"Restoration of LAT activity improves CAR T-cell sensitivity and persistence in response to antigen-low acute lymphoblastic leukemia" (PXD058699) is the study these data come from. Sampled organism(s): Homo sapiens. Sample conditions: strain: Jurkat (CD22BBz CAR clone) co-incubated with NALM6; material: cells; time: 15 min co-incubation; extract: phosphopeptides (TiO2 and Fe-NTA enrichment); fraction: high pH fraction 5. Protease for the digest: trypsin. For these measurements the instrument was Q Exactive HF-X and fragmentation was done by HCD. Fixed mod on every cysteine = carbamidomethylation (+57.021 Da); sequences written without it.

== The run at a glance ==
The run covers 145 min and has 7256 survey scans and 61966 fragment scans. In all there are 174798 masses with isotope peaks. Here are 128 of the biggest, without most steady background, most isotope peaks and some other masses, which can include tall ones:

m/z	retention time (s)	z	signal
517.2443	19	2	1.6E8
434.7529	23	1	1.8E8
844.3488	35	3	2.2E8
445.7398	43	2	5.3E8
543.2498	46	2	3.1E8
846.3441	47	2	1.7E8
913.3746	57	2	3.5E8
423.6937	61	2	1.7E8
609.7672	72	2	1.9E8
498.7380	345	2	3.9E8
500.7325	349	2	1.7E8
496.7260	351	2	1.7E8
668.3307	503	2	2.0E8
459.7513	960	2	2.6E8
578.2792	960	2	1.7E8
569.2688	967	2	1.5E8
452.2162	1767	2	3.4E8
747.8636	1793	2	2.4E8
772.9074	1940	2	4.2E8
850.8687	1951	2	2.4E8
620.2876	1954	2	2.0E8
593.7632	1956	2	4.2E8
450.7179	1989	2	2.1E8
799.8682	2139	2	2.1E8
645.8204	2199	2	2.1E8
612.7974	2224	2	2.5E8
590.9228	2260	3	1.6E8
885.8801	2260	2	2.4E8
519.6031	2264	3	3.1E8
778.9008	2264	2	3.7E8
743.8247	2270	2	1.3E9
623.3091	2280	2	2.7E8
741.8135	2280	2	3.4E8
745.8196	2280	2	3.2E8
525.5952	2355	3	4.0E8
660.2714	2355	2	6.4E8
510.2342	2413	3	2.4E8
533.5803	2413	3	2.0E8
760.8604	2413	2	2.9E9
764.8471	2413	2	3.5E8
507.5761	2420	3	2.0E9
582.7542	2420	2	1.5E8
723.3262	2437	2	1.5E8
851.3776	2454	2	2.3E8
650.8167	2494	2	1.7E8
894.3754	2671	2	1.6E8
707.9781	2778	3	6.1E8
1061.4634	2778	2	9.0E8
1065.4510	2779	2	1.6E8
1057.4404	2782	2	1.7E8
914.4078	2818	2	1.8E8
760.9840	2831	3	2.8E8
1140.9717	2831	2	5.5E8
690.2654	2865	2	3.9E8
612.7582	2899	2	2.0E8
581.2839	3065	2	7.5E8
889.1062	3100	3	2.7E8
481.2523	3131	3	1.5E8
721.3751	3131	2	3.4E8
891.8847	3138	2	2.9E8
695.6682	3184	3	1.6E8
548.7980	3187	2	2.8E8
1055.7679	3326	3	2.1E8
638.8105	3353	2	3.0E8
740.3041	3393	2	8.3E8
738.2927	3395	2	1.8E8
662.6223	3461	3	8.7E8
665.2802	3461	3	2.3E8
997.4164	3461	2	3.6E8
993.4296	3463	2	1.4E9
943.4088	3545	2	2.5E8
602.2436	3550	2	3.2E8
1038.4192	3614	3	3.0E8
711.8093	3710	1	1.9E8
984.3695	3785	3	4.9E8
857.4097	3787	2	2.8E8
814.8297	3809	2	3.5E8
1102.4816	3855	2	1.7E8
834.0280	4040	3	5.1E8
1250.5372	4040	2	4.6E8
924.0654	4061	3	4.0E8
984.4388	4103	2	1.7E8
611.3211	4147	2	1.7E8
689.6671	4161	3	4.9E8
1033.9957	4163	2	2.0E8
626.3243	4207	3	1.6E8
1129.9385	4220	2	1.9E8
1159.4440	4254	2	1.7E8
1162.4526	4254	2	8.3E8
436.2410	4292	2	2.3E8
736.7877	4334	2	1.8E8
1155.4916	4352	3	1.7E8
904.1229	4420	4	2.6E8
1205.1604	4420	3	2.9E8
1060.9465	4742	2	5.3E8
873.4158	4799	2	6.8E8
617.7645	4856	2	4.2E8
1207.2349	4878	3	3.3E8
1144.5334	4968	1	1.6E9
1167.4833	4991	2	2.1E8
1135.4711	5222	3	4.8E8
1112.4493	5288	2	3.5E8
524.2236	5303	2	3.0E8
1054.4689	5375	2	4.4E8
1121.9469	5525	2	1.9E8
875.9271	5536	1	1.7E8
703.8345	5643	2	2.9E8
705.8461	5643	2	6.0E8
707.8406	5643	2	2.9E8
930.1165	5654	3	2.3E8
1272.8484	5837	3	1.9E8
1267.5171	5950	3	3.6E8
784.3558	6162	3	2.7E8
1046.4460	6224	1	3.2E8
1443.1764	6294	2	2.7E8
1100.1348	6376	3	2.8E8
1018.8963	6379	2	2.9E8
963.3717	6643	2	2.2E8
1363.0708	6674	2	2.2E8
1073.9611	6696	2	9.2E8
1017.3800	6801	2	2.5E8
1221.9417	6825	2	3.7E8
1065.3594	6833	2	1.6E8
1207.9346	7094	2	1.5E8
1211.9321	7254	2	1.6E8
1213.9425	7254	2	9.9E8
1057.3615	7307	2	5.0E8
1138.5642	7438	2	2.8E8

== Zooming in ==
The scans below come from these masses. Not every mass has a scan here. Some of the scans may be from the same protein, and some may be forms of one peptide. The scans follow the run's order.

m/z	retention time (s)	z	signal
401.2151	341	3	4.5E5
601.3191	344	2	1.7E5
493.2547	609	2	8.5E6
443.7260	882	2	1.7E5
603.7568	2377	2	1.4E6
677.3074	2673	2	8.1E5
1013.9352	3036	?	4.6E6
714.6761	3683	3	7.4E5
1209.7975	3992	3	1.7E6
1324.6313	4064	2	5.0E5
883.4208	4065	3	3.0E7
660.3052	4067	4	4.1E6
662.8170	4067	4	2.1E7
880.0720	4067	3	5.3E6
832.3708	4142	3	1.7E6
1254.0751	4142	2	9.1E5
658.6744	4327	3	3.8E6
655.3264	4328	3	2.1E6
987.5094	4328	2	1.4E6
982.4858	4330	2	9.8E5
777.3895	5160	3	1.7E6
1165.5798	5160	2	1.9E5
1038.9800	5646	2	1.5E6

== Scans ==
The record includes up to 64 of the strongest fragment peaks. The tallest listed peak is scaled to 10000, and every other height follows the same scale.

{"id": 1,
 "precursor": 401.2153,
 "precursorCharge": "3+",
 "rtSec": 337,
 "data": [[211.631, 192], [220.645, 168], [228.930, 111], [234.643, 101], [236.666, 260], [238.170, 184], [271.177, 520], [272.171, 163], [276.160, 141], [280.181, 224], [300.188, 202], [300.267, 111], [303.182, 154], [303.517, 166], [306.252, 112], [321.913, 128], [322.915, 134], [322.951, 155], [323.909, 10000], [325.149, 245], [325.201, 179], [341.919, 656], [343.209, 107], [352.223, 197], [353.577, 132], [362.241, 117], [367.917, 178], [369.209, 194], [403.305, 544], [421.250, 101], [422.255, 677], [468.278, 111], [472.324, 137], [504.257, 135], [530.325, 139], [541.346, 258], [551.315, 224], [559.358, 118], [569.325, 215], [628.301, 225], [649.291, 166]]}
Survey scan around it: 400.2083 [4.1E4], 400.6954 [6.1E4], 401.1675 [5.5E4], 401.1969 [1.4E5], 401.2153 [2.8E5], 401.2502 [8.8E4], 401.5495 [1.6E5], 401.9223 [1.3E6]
Matched peaks:
238.17  y2
325.20  y3
422.26  y4
211.63  y4^2
300.19  b2
369.21  b3-98
468.28  b4-98
234.64  b4-98^2
569.33  b5-98
649.29  b5-18
325.15  b5-18^2
Rank 1: R[+6.0201]HS[+79.9663]VTLPSSK[+4.0251]
Match confidence: 0.85

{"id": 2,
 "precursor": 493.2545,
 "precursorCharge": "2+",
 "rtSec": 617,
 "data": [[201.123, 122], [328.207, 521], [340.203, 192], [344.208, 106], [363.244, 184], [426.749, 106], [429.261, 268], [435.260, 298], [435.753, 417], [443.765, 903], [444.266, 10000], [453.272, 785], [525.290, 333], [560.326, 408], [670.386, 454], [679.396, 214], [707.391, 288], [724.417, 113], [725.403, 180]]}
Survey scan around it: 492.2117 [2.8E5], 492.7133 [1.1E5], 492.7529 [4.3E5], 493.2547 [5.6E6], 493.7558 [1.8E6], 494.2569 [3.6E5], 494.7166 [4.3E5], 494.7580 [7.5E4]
Matched peaks:
328.21  y2
201.12  b2
363.24  b3
525.29  y4-98
344.21  y5-98^2
560.33  b5-98
707.39  b6-98
444.27  precursor-98^2
Rank 1: SLR[+6.0201]QS[+79.9663]FR[+6.0201]
Match confidence: 0.99

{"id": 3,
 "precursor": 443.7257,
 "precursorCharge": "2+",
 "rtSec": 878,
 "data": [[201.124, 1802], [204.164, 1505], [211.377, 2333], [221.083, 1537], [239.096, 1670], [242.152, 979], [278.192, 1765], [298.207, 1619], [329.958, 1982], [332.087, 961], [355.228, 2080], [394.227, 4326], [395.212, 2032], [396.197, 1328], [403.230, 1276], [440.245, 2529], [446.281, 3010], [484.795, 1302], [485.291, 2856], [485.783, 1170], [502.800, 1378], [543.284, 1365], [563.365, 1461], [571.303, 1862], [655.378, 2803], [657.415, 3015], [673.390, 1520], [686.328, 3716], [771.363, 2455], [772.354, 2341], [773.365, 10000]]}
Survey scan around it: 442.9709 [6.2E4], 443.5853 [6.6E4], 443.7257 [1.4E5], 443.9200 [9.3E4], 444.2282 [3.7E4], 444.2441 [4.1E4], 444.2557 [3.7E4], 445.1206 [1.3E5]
Matched peaks:
298.21  y2
355.23  y3
571.30  y5
686.33  y6
773.37  y7
201.12  b2
Rank 1: ISDSEGFK[+4.0251]
Match confidence: 0.99

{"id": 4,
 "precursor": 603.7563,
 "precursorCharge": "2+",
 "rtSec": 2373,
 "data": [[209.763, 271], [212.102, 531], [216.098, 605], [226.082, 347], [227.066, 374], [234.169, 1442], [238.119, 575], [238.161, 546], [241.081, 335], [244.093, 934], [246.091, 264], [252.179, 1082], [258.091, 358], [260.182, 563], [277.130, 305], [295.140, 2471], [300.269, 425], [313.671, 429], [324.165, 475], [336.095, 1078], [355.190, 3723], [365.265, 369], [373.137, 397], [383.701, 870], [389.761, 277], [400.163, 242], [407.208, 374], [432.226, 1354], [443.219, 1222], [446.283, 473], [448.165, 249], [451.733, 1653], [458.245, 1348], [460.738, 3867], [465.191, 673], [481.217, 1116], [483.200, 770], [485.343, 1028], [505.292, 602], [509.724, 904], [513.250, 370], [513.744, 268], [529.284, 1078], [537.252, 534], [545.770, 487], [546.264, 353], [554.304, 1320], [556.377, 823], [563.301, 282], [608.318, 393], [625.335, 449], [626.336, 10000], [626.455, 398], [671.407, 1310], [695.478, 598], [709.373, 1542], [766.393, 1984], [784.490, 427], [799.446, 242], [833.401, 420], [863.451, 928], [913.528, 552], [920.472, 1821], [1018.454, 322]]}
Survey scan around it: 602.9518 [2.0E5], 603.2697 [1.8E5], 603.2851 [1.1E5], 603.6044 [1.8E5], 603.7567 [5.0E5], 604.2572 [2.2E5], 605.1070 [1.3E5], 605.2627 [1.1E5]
Matched peaks:
238.16  y2
458.25  y4
529.28  y5
626.34  y6
313.67  y6^2
481.22  y9^2
1018.45  y10
509.72  y10^2
246.09  b3
400.16  b5
709.37  y7-98
355.19  y7-98^2
766.39  y8-98
383.70  y8-98^2
863.45  y9-98
432.23  y9-98^2
920.47  y10-98
460.74  y10-98^2
483.20  b6-98
212.10  int. GPG
336.10  int. PGT[+79.9663]
Rank 1: GMGPGT[+79.9663]PAGYGR[+6.0201]
Match confidence: 0.99

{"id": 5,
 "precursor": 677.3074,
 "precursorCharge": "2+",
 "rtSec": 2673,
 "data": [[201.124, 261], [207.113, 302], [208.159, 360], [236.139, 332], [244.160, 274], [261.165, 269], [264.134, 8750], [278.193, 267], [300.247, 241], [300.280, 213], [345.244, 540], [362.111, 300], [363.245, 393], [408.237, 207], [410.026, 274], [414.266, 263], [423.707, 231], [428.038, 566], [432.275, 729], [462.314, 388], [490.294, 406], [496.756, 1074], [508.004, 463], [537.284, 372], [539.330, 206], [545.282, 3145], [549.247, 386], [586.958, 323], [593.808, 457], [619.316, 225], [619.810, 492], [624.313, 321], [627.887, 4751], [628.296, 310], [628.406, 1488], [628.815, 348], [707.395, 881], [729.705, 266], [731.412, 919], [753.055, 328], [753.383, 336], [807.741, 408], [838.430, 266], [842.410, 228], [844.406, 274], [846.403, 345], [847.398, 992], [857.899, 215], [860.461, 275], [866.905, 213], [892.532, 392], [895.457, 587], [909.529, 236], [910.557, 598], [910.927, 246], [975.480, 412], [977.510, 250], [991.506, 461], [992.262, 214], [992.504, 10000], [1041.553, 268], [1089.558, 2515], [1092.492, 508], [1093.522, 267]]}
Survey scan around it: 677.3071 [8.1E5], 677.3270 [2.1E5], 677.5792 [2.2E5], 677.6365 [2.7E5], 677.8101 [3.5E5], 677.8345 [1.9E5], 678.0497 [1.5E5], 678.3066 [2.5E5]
Matched peaks:
537.28  y4
707.40  y6
838.43  y7
895.46  y8
992.50  y9
496.76  y9^2
1089.56  y10
545.28  y10^2
593.81  y11^2
362.11  b3
975.48  y9-17
264.13  b3-98
549.25  b6-98
Rank 1: S[+79.9663]PPPGMGLNQNR[+6.0201]
Match confidence: 0.99

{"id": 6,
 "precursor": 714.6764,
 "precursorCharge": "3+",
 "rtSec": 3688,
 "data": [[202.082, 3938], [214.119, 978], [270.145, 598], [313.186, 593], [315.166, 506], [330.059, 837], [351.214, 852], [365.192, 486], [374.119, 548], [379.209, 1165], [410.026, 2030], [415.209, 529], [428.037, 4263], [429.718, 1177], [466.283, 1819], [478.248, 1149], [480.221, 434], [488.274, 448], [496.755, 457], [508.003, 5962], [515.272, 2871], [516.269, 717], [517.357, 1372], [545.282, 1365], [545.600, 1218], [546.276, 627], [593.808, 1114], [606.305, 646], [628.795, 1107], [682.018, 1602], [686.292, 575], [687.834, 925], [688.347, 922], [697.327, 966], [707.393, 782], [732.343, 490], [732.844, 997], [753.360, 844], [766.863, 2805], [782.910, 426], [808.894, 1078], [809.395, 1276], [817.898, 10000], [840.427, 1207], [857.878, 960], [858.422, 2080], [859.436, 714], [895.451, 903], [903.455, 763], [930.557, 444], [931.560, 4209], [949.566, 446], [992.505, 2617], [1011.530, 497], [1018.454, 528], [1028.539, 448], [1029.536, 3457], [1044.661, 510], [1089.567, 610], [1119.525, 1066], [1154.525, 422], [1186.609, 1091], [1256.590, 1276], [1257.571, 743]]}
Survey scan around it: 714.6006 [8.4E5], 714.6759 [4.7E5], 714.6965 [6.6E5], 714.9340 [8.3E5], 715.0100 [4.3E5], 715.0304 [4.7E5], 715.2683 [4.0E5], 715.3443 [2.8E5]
Against scan 5, the neutral mass is about 788.41 Da heavier. Recurring here: that scan's y6, y8, y9, y9^2, y10^2 and y11^2.
Matched peaks:
707.39  y6
895.45  y8
992.51  y9
496.76  y9^2
545.28  y10^2
1186.61  y11
593.81  y11^2
365.19  b4
480.22  b5
782.91  y14-98^2
840.43  y15-98^2
429.72  b8-98^2
478.25  b9-98^2
682.02  precursor-98^3
Rank 1: GGLHDFR[+6.0201]S[+79.9663]PPPGMGLNQNR[+6.0201]
Match confidence: 0.90

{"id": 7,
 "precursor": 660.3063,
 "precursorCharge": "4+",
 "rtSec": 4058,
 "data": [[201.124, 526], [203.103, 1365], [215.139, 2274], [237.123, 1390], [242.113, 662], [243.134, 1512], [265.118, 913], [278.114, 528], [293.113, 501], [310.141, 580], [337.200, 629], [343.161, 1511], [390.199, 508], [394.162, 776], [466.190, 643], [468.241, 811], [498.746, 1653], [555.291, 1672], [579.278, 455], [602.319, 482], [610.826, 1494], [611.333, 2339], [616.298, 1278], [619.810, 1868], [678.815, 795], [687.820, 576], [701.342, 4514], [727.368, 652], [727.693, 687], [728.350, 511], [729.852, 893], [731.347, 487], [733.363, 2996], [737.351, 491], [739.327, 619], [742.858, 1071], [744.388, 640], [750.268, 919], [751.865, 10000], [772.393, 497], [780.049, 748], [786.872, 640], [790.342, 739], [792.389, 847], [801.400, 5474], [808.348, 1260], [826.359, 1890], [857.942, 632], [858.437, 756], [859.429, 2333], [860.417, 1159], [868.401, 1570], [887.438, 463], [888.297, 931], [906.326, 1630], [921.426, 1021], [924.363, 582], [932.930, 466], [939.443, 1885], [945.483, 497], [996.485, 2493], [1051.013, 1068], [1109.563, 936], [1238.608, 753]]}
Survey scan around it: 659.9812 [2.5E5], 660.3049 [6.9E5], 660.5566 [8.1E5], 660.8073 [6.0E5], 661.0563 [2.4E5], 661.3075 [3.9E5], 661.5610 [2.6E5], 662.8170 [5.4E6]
Matched peaks:
390.20  y3
616.30  y5
772.39  y6
859.43  y7
996.49  y8
498.75  y8^2
1109.56  y9
555.29  y9^2
1238.61  y10
619.81  y10^2
701.34  y11^2
751.87  y12^2
801.40  y13^2
857.94  y14^2
1051.01  y18^2
733.36  y19^3
203.10  b2
750.27  b7
742.86  y12-18^2
792.39  y13-18^2
242.11  b3-18
343.16  b4-98
739.33  b8-98
826.36  b9-98
906.33  b9-18
939.44  b10-98
201.12  int. SL
215.14  int. EL-28
237.12  int. TY-28
243.13  int. EL
265.12  int. TY
293.11  int. YE
310.14  int. PPD
394.16  int. TYE
858.44  y14^2 13C
Rank 1: TTGT[+79.9663]PPDSSLVTYELHSRPEQDK
Match confidence: 0.90

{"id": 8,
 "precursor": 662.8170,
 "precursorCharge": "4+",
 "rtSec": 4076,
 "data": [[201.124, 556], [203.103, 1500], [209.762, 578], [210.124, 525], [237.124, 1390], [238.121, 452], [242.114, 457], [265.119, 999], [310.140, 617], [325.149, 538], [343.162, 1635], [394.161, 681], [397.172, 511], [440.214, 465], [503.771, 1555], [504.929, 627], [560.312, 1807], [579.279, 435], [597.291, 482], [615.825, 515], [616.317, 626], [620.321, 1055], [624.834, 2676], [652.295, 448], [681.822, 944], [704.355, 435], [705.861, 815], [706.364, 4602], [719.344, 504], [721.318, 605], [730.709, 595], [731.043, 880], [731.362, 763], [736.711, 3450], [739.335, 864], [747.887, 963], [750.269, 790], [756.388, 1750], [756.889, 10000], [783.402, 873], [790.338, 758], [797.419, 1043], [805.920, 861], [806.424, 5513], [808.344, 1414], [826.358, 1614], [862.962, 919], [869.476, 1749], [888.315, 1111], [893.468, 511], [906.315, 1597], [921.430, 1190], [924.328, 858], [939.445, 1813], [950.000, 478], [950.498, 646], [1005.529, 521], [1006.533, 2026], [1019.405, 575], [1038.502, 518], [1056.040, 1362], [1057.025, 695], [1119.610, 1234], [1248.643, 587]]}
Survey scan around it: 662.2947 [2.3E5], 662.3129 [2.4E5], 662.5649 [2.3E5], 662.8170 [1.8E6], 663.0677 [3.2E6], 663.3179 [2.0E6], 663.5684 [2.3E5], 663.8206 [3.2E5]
Compared with scan 7, the neutral mass is about 10.04 Da heavier. Recurring here: scan 7's b2 and b7. Shifted by that mass, divided by the ion's charge: scan 7's y7 to 869.48, y8 to 1006.53, y8^2 to 503.77, y9 to 1119.61, y9^2 to 560.31.
Matched peaks:
620.32  y5
869.48  y7
1006.53  y8
503.77  y8^2
1119.61  y9
560.31  y9^2
1248.64  y10
624.83  y10^2
706.36  y11^2
756.89  y12^2
504.93  y12^3
806.42  y13^2
862.96  y14^2
950.00  y16^2
1056.04  y18^2
704.36  y18^3
736.71  y19^3
203.10  b2
750.27  b7
924.33  b9
615.83  y10-18^2
616.32  y10-17^2
747.89  y12-18^2
797.42  y13-18^2
242.11  b3-18
343.16  b4-98
440.21  b5-98
652.30  b7-98
739.34  b8-98
826.36  b9-98
906.32  b9-18
939.45  b10-98
1019.41  b10-18
1038.50  b11-98
201.12  int. SL
237.12  int. TY-28
265.12  int. TY
310.14  int. PPD
394.16  int. TYE
397.17  int. PPDS
597.29  int. PPDSSL
950.50  y16^2 13C
Rank 1: TTGT[+79.9663]PPDSSLVTYELHSR[+6.0201]PEQDK[+4.0251]
Match confidence: 0.95

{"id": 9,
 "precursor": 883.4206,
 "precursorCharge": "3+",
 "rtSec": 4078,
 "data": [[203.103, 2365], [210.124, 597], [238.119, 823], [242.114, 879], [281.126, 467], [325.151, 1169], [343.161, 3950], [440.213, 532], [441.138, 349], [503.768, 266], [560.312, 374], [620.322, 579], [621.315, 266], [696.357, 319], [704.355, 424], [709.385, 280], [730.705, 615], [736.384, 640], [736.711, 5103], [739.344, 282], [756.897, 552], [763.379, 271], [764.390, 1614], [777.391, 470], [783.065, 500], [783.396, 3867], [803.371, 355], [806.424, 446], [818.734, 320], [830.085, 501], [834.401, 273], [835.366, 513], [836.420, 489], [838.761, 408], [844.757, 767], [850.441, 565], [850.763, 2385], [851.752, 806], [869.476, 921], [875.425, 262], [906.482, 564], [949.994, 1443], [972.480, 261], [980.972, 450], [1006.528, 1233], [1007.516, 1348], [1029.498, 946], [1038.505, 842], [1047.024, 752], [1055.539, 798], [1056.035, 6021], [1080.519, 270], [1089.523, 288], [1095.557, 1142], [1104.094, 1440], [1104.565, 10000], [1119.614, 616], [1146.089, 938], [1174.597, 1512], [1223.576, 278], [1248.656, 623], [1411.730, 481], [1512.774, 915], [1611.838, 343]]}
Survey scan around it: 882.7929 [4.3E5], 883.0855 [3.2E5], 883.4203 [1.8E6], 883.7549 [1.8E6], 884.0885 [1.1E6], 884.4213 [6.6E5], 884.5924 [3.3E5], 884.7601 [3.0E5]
Same neutral mass as scan 8, in a different charge state and at about the same time. Shared peaks include that scan's y8^2, y9, y9^2, y10, y12^2, y13^2, y16^2 and y18^2.
Matched peaks:
620.32  y5
869.48  y7
1006.53  y8
503.77  y8^2
1119.61  y9
560.31  y9^2
1248.66  y10
1411.73  y11
1512.77  y12
756.90  y12^2
1611.84  y13
806.42  y13^2
906.48  y15^2
949.99  y16^2
1007.52  y17^2
1056.04  y18^2
1104.57  y19^2
1223.58  y21^2
203.10  b2
441.14  b4
1047.02  y18-18^2
1095.56  y19-18^2
1146.09  y20-98^2
1174.60  y21-98^2
242.11  b3-18
343.16  b4-98
440.21  b5-98
1038.51  b11-98
850.76  precursor-98^3
Rank 1: TTGT[+79.9663]PPDSSLVTYELHSR[+6.0201]PEQDK[+4.0251]
Match confidence: 0.99

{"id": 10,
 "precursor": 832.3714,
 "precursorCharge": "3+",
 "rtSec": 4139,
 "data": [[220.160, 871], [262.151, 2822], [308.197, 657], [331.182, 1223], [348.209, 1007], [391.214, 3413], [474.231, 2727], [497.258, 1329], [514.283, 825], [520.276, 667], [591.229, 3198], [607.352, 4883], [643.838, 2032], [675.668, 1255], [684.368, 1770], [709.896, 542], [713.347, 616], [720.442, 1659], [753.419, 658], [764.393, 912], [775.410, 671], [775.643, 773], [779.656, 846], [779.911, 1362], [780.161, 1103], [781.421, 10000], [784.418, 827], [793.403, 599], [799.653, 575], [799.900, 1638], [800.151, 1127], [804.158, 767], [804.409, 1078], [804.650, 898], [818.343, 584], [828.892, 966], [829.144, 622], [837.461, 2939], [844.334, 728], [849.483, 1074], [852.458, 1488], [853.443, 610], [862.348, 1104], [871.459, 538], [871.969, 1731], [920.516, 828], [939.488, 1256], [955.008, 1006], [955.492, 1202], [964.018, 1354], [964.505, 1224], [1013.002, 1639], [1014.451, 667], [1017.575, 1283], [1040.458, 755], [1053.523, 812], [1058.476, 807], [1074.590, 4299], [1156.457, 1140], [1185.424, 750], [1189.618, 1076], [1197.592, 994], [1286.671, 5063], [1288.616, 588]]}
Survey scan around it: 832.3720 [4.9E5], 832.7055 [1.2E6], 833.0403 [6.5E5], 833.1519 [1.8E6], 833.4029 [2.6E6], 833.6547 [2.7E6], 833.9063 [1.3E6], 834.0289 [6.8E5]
Matched peaks:
262.15  y2
474.23  y4
684.37  y6
781.42  y7
391.21  y7^2
852.46  y8
939.49  y9
1053.52  y10
1197.59  y12
1185.42  b11
764.39  y7-17
591.23  b5-98
308.20  int. PPI
520.28  int. PPIPD
Rank 1: SRS[+79.9663]PT[+79.9663]PPSSAGLGSNSAPPIPDSR
Match confidence: 0.35
Next best: S[+79.9663]RS[+79.9663]PTPPSSAGLGSNSAPPIPDSR (prob. 0.30); S[+79.9663]RSPT[+79.9663]PPSSAGLGSNSAPPIPDSR (prob. 0.15)

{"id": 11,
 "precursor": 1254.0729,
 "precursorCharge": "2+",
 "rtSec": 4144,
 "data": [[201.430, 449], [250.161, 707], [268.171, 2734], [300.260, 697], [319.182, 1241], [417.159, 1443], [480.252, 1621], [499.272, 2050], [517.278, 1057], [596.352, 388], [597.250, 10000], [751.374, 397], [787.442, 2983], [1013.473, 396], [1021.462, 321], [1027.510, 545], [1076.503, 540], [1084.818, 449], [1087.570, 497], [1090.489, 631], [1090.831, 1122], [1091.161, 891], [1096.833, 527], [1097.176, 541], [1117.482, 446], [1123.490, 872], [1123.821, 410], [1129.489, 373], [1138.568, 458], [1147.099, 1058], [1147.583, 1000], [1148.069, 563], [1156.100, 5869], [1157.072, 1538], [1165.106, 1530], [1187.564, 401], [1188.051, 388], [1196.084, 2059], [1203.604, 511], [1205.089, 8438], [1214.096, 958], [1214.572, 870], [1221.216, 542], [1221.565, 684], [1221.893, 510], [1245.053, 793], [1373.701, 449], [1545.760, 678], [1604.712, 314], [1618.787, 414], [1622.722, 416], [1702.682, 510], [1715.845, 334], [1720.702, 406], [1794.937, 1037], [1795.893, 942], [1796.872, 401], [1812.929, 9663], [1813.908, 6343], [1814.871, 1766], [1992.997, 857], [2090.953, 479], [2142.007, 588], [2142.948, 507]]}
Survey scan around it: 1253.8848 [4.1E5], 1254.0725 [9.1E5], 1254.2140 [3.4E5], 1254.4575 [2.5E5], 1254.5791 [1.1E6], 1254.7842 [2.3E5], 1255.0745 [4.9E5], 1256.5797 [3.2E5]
Matched peaks:
268.17  y2
480.25  y4
787.44  y7
1203.60  y12
1373.70  y14
1618.79  y17
1715.85  y18
1812.93  y19
2090.95  y21
1129.49  y22^2
250.16  b2
417.16  b3
1720.70  b17
1794.94  y19-18
1795.89  y19-17
1993.00  y21-98
319.18  b3-98
597.25  b5-98
1622.72  b17-98
1702.68  b17-18
2142.01  b22-98
1205.09  precursor-98^2
1245.05  precursor-18^2
Rank 1: SR[+6.0201]S[+79.9663]PT[+79.9663]PPSSAGLGSNSAPPIPDSR[+6.0201]
Match confidence: 0.80
Next best: S[+79.9663]R[+6.0201]SPT[+79.9663]PPSSAGLGSNSAPPIPDSR[+6.0201] (prob. 0.05)

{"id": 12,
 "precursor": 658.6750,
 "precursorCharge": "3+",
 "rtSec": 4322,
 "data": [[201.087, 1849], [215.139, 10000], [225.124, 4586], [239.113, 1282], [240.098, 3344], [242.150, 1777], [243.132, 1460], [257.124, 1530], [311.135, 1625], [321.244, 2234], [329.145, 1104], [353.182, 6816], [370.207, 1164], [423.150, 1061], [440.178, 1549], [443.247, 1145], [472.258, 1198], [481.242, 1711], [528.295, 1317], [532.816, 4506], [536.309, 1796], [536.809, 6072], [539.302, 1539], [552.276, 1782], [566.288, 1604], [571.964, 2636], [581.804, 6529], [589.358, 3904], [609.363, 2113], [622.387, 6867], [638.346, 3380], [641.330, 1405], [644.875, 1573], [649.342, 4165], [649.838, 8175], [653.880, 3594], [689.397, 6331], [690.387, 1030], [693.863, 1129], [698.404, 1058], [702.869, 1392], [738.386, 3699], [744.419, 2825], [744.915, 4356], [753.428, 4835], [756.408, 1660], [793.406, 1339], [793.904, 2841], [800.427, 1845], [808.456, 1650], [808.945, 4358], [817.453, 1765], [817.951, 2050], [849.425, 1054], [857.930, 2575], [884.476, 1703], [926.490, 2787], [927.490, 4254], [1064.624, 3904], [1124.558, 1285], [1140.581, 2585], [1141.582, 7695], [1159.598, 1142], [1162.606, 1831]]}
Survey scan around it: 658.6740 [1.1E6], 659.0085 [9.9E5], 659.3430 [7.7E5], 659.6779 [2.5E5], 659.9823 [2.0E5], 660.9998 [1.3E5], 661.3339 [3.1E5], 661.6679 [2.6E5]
Matched peaks:
321.24  y3
622.39  y6
1162.61  y10
581.80  y10^2
638.35  y11^2
702.87  y12^2
738.39  y13^2
243.13  b2
1064.62  y10-98
532.82  y10-98^2
589.36  y11-98^2
653.88  y12-98^2
693.86  y12-18^2
689.40  y13-98^2
753.43  y14-98^2
793.41  y14-18^2
793.90  y14-17^2
817.45  y15-98^2
857.93  y15-17^2
225.12  b2-18
353.18  b3-18
481.24  b4-18
552.28  b5-18
215.14  a2
201.09  int. AE
242.15  int. LQ
257.12  int. QQ
311.14  int. QAE-18
329.15  int. QAE
370.21  int. LQQ
472.26  int. PGFGI
817.95  y15-98^2 13C
Rank 1: ELQQAELPNR[+6.0201]S[+79.9663]PGFGIK[+4.0251]
Match confidence: 0.99

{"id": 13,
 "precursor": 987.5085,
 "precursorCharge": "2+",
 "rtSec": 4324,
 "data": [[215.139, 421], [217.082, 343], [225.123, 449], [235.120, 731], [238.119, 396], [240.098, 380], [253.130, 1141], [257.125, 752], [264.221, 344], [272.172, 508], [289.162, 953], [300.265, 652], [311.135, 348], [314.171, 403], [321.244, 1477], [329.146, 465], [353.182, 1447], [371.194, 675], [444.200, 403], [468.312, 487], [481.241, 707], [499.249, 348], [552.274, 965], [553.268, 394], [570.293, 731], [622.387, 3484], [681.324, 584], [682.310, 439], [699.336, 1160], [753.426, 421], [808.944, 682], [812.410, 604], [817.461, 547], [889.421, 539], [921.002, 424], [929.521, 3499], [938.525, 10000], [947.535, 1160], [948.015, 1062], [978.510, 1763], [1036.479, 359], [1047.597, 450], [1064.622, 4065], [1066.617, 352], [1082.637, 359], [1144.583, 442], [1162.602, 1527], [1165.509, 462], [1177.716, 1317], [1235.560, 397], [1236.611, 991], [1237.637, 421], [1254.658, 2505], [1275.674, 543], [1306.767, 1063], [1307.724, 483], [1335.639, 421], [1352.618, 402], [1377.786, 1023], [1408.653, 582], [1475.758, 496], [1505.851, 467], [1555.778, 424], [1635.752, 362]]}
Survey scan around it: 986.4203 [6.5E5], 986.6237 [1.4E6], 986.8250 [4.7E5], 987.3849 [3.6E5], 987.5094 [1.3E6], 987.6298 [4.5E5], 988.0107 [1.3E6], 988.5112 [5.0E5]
Same neutral mass as scan 12, in a different charge state and at about the same time. Recurring here: scan 12's y3, y6 and y10.
Matched peaks:
264.22  y2
321.24  y3
468.31  y4
622.39  y6
1162.60  y10
1275.67  y11
1475.76  y13
371.19  b3
499.25  b4
570.29  b5
699.34  b6
812.41  b7
1352.62  b11
1064.62  y10-98
1144.58  y10-18
1177.72  y11-98
1306.77  y12-98
1377.79  y13-98
1505.85  y14-98
753.43  y14-98^2
817.46  y15-98^2
225.12  b2-18
353.18  b3-18
481.24  b4-18
552.27  b5-18
553.27  b5-17
681.32  b6-18
682.31  b6-17
1254.66  b11-98
1555.78  b14-98
1635.75  b14-18
215.14  a2
938.53  precursor-98^2
978.51  precursor-18^2
257.13  int. QQ
311.14  int. QAE-18
314.17  int. AEL
329.15  int. QAE
Rank 1: ELQQAELPNR[+6.0201]S[+79.9663]PGFGIK[+4.0251]
Match confidence: 0.99

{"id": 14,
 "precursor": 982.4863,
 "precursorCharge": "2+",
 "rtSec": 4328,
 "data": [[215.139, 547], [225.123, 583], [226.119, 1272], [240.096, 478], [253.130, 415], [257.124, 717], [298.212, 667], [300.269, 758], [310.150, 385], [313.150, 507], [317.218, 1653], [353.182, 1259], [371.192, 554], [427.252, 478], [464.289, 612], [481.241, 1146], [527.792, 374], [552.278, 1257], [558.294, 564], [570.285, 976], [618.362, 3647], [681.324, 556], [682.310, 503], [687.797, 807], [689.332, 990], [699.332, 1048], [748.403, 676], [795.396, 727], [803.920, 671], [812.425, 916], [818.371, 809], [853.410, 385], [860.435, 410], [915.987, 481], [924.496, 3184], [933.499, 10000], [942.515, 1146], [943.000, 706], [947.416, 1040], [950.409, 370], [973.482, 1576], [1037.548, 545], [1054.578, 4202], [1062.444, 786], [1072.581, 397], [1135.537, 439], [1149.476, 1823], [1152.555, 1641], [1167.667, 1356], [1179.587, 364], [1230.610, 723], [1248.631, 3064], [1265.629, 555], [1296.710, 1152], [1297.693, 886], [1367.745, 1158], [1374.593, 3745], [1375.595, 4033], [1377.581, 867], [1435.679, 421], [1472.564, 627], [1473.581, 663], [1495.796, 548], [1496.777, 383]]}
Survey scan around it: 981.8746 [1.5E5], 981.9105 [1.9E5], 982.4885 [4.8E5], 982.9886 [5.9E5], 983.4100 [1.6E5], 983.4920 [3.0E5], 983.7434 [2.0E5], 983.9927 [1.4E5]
Compared with scan 13, this peptide measures about 10.04 Da lighter. Shared peaks include that scan's b3, b5, b6 and b7. Moved by the same mass: scan 13's y10 to 1152.56, y11 to 1265.63.
Matched peaks:
317.22  y3
464.29  y4
618.36  y6
1152.56  y10
1265.63  y11
371.19  b3
570.29  b5
699.33  b6
812.43  b7
1054.58  y10-98
1135.54  y10-17
527.79  y10-98^2
1167.67  y11-98
1296.71  y12-98
689.33  y12-17^2
1367.75  y13-98
1495.80  y14-98
748.40  y14-98^2
225.12  b2-18
353.18  b3-18
481.24  b4-18
552.28  b5-18
681.32  b6-18
682.31  b6-17
795.40  b7-17
1248.63  b11-98
860.44  b16-98^2
215.14  a2
933.50  precursor-98^2
973.48  precursor-18^2
257.12  int. QQ
Rank 1: ELQQAELPNRS[+79.9663]PGFGIK
Match confidence: 0.99

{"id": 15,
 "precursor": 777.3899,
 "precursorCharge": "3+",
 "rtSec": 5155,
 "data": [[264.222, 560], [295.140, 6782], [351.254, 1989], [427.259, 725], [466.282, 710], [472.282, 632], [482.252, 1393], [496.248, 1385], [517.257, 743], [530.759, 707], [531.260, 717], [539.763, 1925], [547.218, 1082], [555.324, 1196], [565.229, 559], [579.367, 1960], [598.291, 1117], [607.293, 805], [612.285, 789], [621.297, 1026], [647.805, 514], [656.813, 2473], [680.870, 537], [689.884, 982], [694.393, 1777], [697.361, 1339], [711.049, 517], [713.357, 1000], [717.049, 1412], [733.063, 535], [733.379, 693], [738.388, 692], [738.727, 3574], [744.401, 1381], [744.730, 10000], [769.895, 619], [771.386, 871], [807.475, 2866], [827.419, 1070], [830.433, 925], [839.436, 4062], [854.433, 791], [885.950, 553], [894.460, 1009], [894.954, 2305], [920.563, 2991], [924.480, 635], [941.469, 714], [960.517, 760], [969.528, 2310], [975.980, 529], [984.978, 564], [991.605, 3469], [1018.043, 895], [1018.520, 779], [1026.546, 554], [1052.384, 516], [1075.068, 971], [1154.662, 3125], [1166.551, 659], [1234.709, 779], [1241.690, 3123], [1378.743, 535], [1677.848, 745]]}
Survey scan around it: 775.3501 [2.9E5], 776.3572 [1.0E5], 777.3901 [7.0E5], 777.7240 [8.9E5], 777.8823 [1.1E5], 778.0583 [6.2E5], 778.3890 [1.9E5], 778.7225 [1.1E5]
Matched peaks:
264.22  y2
351.25  y3
466.28  y4
579.37  y5
694.39  y6
807.48  y7
920.56  y8
991.61  y9
1154.66  y10
1241.69  y11
1378.74  y12
689.88  y12^2
1677.85  y15
839.44  y15^2
969.53  y17^2
1026.55  y18^2
1075.07  y19^2
717.05  y19^3
680.87  y12-18^2
738.39  y13-18^2
830.43  y15-18^2
894.46  y16-18^2
894.95  y16-17^2
960.52  y17-18^2
1018.04  y18-17^2
295.14  b3-98
427.26  b4-98
555.32  b5-98
854.43  b8-98
496.25  b9-98^2
539.76  b10-98^2
621.30  b11-98^2
656.81  b12-98^2
713.36  b13-98^2
769.90  b14-98^2
827.42  b15-98^2
941.47  b17-98^2
984.98  b18-98^2
744.73  precursor-98^3
771.39  precursor-18^3
472.28  int. PNK[+4.0251]Q
Rank 1: T[+79.9663]PNK[+4.0251]QPSDHSYALLDLDSLK[+4.0251]
Match confidence: 0.99

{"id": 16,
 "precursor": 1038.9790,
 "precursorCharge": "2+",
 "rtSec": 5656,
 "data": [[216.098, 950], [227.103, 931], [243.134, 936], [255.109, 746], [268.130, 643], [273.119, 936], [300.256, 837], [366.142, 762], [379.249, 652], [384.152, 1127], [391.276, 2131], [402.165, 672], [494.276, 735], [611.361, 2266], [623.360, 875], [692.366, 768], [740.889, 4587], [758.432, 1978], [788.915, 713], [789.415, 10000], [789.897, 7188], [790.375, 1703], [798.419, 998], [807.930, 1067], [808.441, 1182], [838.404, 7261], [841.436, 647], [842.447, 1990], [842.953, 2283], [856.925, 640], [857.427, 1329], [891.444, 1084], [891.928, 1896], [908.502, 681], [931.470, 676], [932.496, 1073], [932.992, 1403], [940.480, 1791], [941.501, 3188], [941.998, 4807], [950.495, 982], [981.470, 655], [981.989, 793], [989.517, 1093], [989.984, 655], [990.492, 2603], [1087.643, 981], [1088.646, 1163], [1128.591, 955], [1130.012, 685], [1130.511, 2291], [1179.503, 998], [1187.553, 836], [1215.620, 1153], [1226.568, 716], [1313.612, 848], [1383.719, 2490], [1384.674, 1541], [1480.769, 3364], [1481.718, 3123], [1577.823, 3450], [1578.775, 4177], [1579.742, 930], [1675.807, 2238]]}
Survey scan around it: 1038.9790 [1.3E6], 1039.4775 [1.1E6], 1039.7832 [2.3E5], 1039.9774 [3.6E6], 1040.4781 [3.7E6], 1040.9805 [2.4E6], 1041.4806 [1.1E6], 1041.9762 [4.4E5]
Matched peaks:
391.28  y3
1226.57  y9
1313.61  y10
1384.67  y11
1481.72  y12
1578.78  y13
789.90  y13^2
1675.81  y14
838.40  y14^2
402.17  b4
623.36  y5-98
908.50  y7-98
1128.59  y9-98
1215.62  y10-98
1383.72  y12-98
692.37  y12-98^2
1480.77  y13-98
740.89  y13-98^2
1577.82  y14-98
789.42  y14-98^2
384.15  b4-18
989.98  precursor-98^2
216.10  int. SQ
255.11  int. GSQ-18
273.12  int. GSQ
Rank 1: EGSQPPPASGYWVYS[+79.9663]PIR[+6.0201]
Match confidence: 0.90

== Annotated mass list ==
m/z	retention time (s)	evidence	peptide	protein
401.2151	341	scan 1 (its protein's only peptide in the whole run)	R[+6.0201]HS[+79.9663]VTLPSSK[+4.0251]	ZFP36L1 (rests on one peptide)
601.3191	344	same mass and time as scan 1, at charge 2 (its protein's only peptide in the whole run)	R[+6.0201]HS[+79.9663]VTLPSSK[+4.0251]	ZFP36L1 (rests on one peptide)
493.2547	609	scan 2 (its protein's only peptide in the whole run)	SLR[+6.0201]QS[+79.9663]FR[+6.0201]	LLGL1 (or a close relative) (rests on one peptide)
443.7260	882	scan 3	ISDSEGFK[+4.0251]	SFPQ
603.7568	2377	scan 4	GMGPGT[+79.9663]PAGYGR[+6.0201]	SFPQ
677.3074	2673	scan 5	S[+79.9663]PPPGMGLNQNR[+6.0201]	SFPQ
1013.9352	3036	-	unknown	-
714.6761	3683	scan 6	GGLHDFR[+6.0201]S[+79.9663]PPPGMGLNQNR[+6.0201]	SFPQ
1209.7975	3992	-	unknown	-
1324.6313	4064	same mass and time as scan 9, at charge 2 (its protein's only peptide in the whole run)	TTGT[+79.9663]PPDSSLVTYELHSR[+6.0201]PEQDK[+4.0251]	DCTN2 (rests on one peptide)
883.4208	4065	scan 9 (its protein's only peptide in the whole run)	TTGT[+79.9663]PPDSSLVTYELHSR[+6.0201]PEQDK[+4.0251]	DCTN2 (rests on one peptide)
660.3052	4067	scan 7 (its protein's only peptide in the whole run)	TTGT[+79.9663]PPDSSLVTYELHSRPEQDK	DCTN2 (rests on one peptide)
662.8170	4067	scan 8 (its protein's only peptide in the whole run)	TTGT[+79.9663]PPDSSLVTYELHSR[+6.0201]PEQDK[+4.0251]	DCTN2 (rests on one peptide)
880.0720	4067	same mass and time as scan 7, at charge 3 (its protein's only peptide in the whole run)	TTGT[+79.9663]PPDSSLVTYELHSRPEQDK	DCTN2 (rests on one peptide)
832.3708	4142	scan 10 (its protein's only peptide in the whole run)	SRS[+79.9663]PT[+79.9663]PPSSAGLGSNSAPPIPDSR (only a guess)	CHERP, if the peptide is right (rests on one peptide)
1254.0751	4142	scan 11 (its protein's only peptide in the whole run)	SR[+6.0201]S[+79.9663]PT[+79.9663]PPSSAGLGSNSAPPIPDSR[+6.0201] (site uncertain)	CHERP (rests on one peptide)
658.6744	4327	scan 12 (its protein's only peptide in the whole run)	ELQQAELPNR[+6.0201]S[+79.9663]PGFGIK[+4.0251]	PRPF40B (rests on one peptide)
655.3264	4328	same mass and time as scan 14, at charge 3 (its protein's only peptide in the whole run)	ELQQAELPNRS[+79.9663]PGFGIK	PRPF40B (rests on one peptide)
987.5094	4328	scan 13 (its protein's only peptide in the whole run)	ELQQAELPNR[+6.0201]S[+79.9663]PGFGIK[+4.0251]	PRPF40B (rests on one peptide)
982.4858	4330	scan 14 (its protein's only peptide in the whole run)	ELQQAELPNRS[+79.9663]PGFGIK	PRPF40B (rests on one peptide)
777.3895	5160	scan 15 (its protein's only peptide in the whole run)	T[+79.9663]PNK[+4.0251]QPSDHSYALLDLDSLK[+4.0251]	THAP3 (rests on one peptide)
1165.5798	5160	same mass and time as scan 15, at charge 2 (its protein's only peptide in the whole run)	T[+79.9663]PNK[+4.0251]QPSDHSYALLDLDSLK[+4.0251]	THAP3 (rests on one peptide)
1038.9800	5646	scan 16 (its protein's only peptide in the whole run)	EGSQPPPASGYWVYS[+79.9663]PIR[+6.0201]	CNTRL (rests on one peptide)

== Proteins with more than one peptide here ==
- Scans 3, 4, 5 and 6: 4 peptides of Splicing factor, proline- and glutamine-rich (SFPQ, P23246). These scans cover residues 26-44, 272-279 and 682-693 of its 707 residues.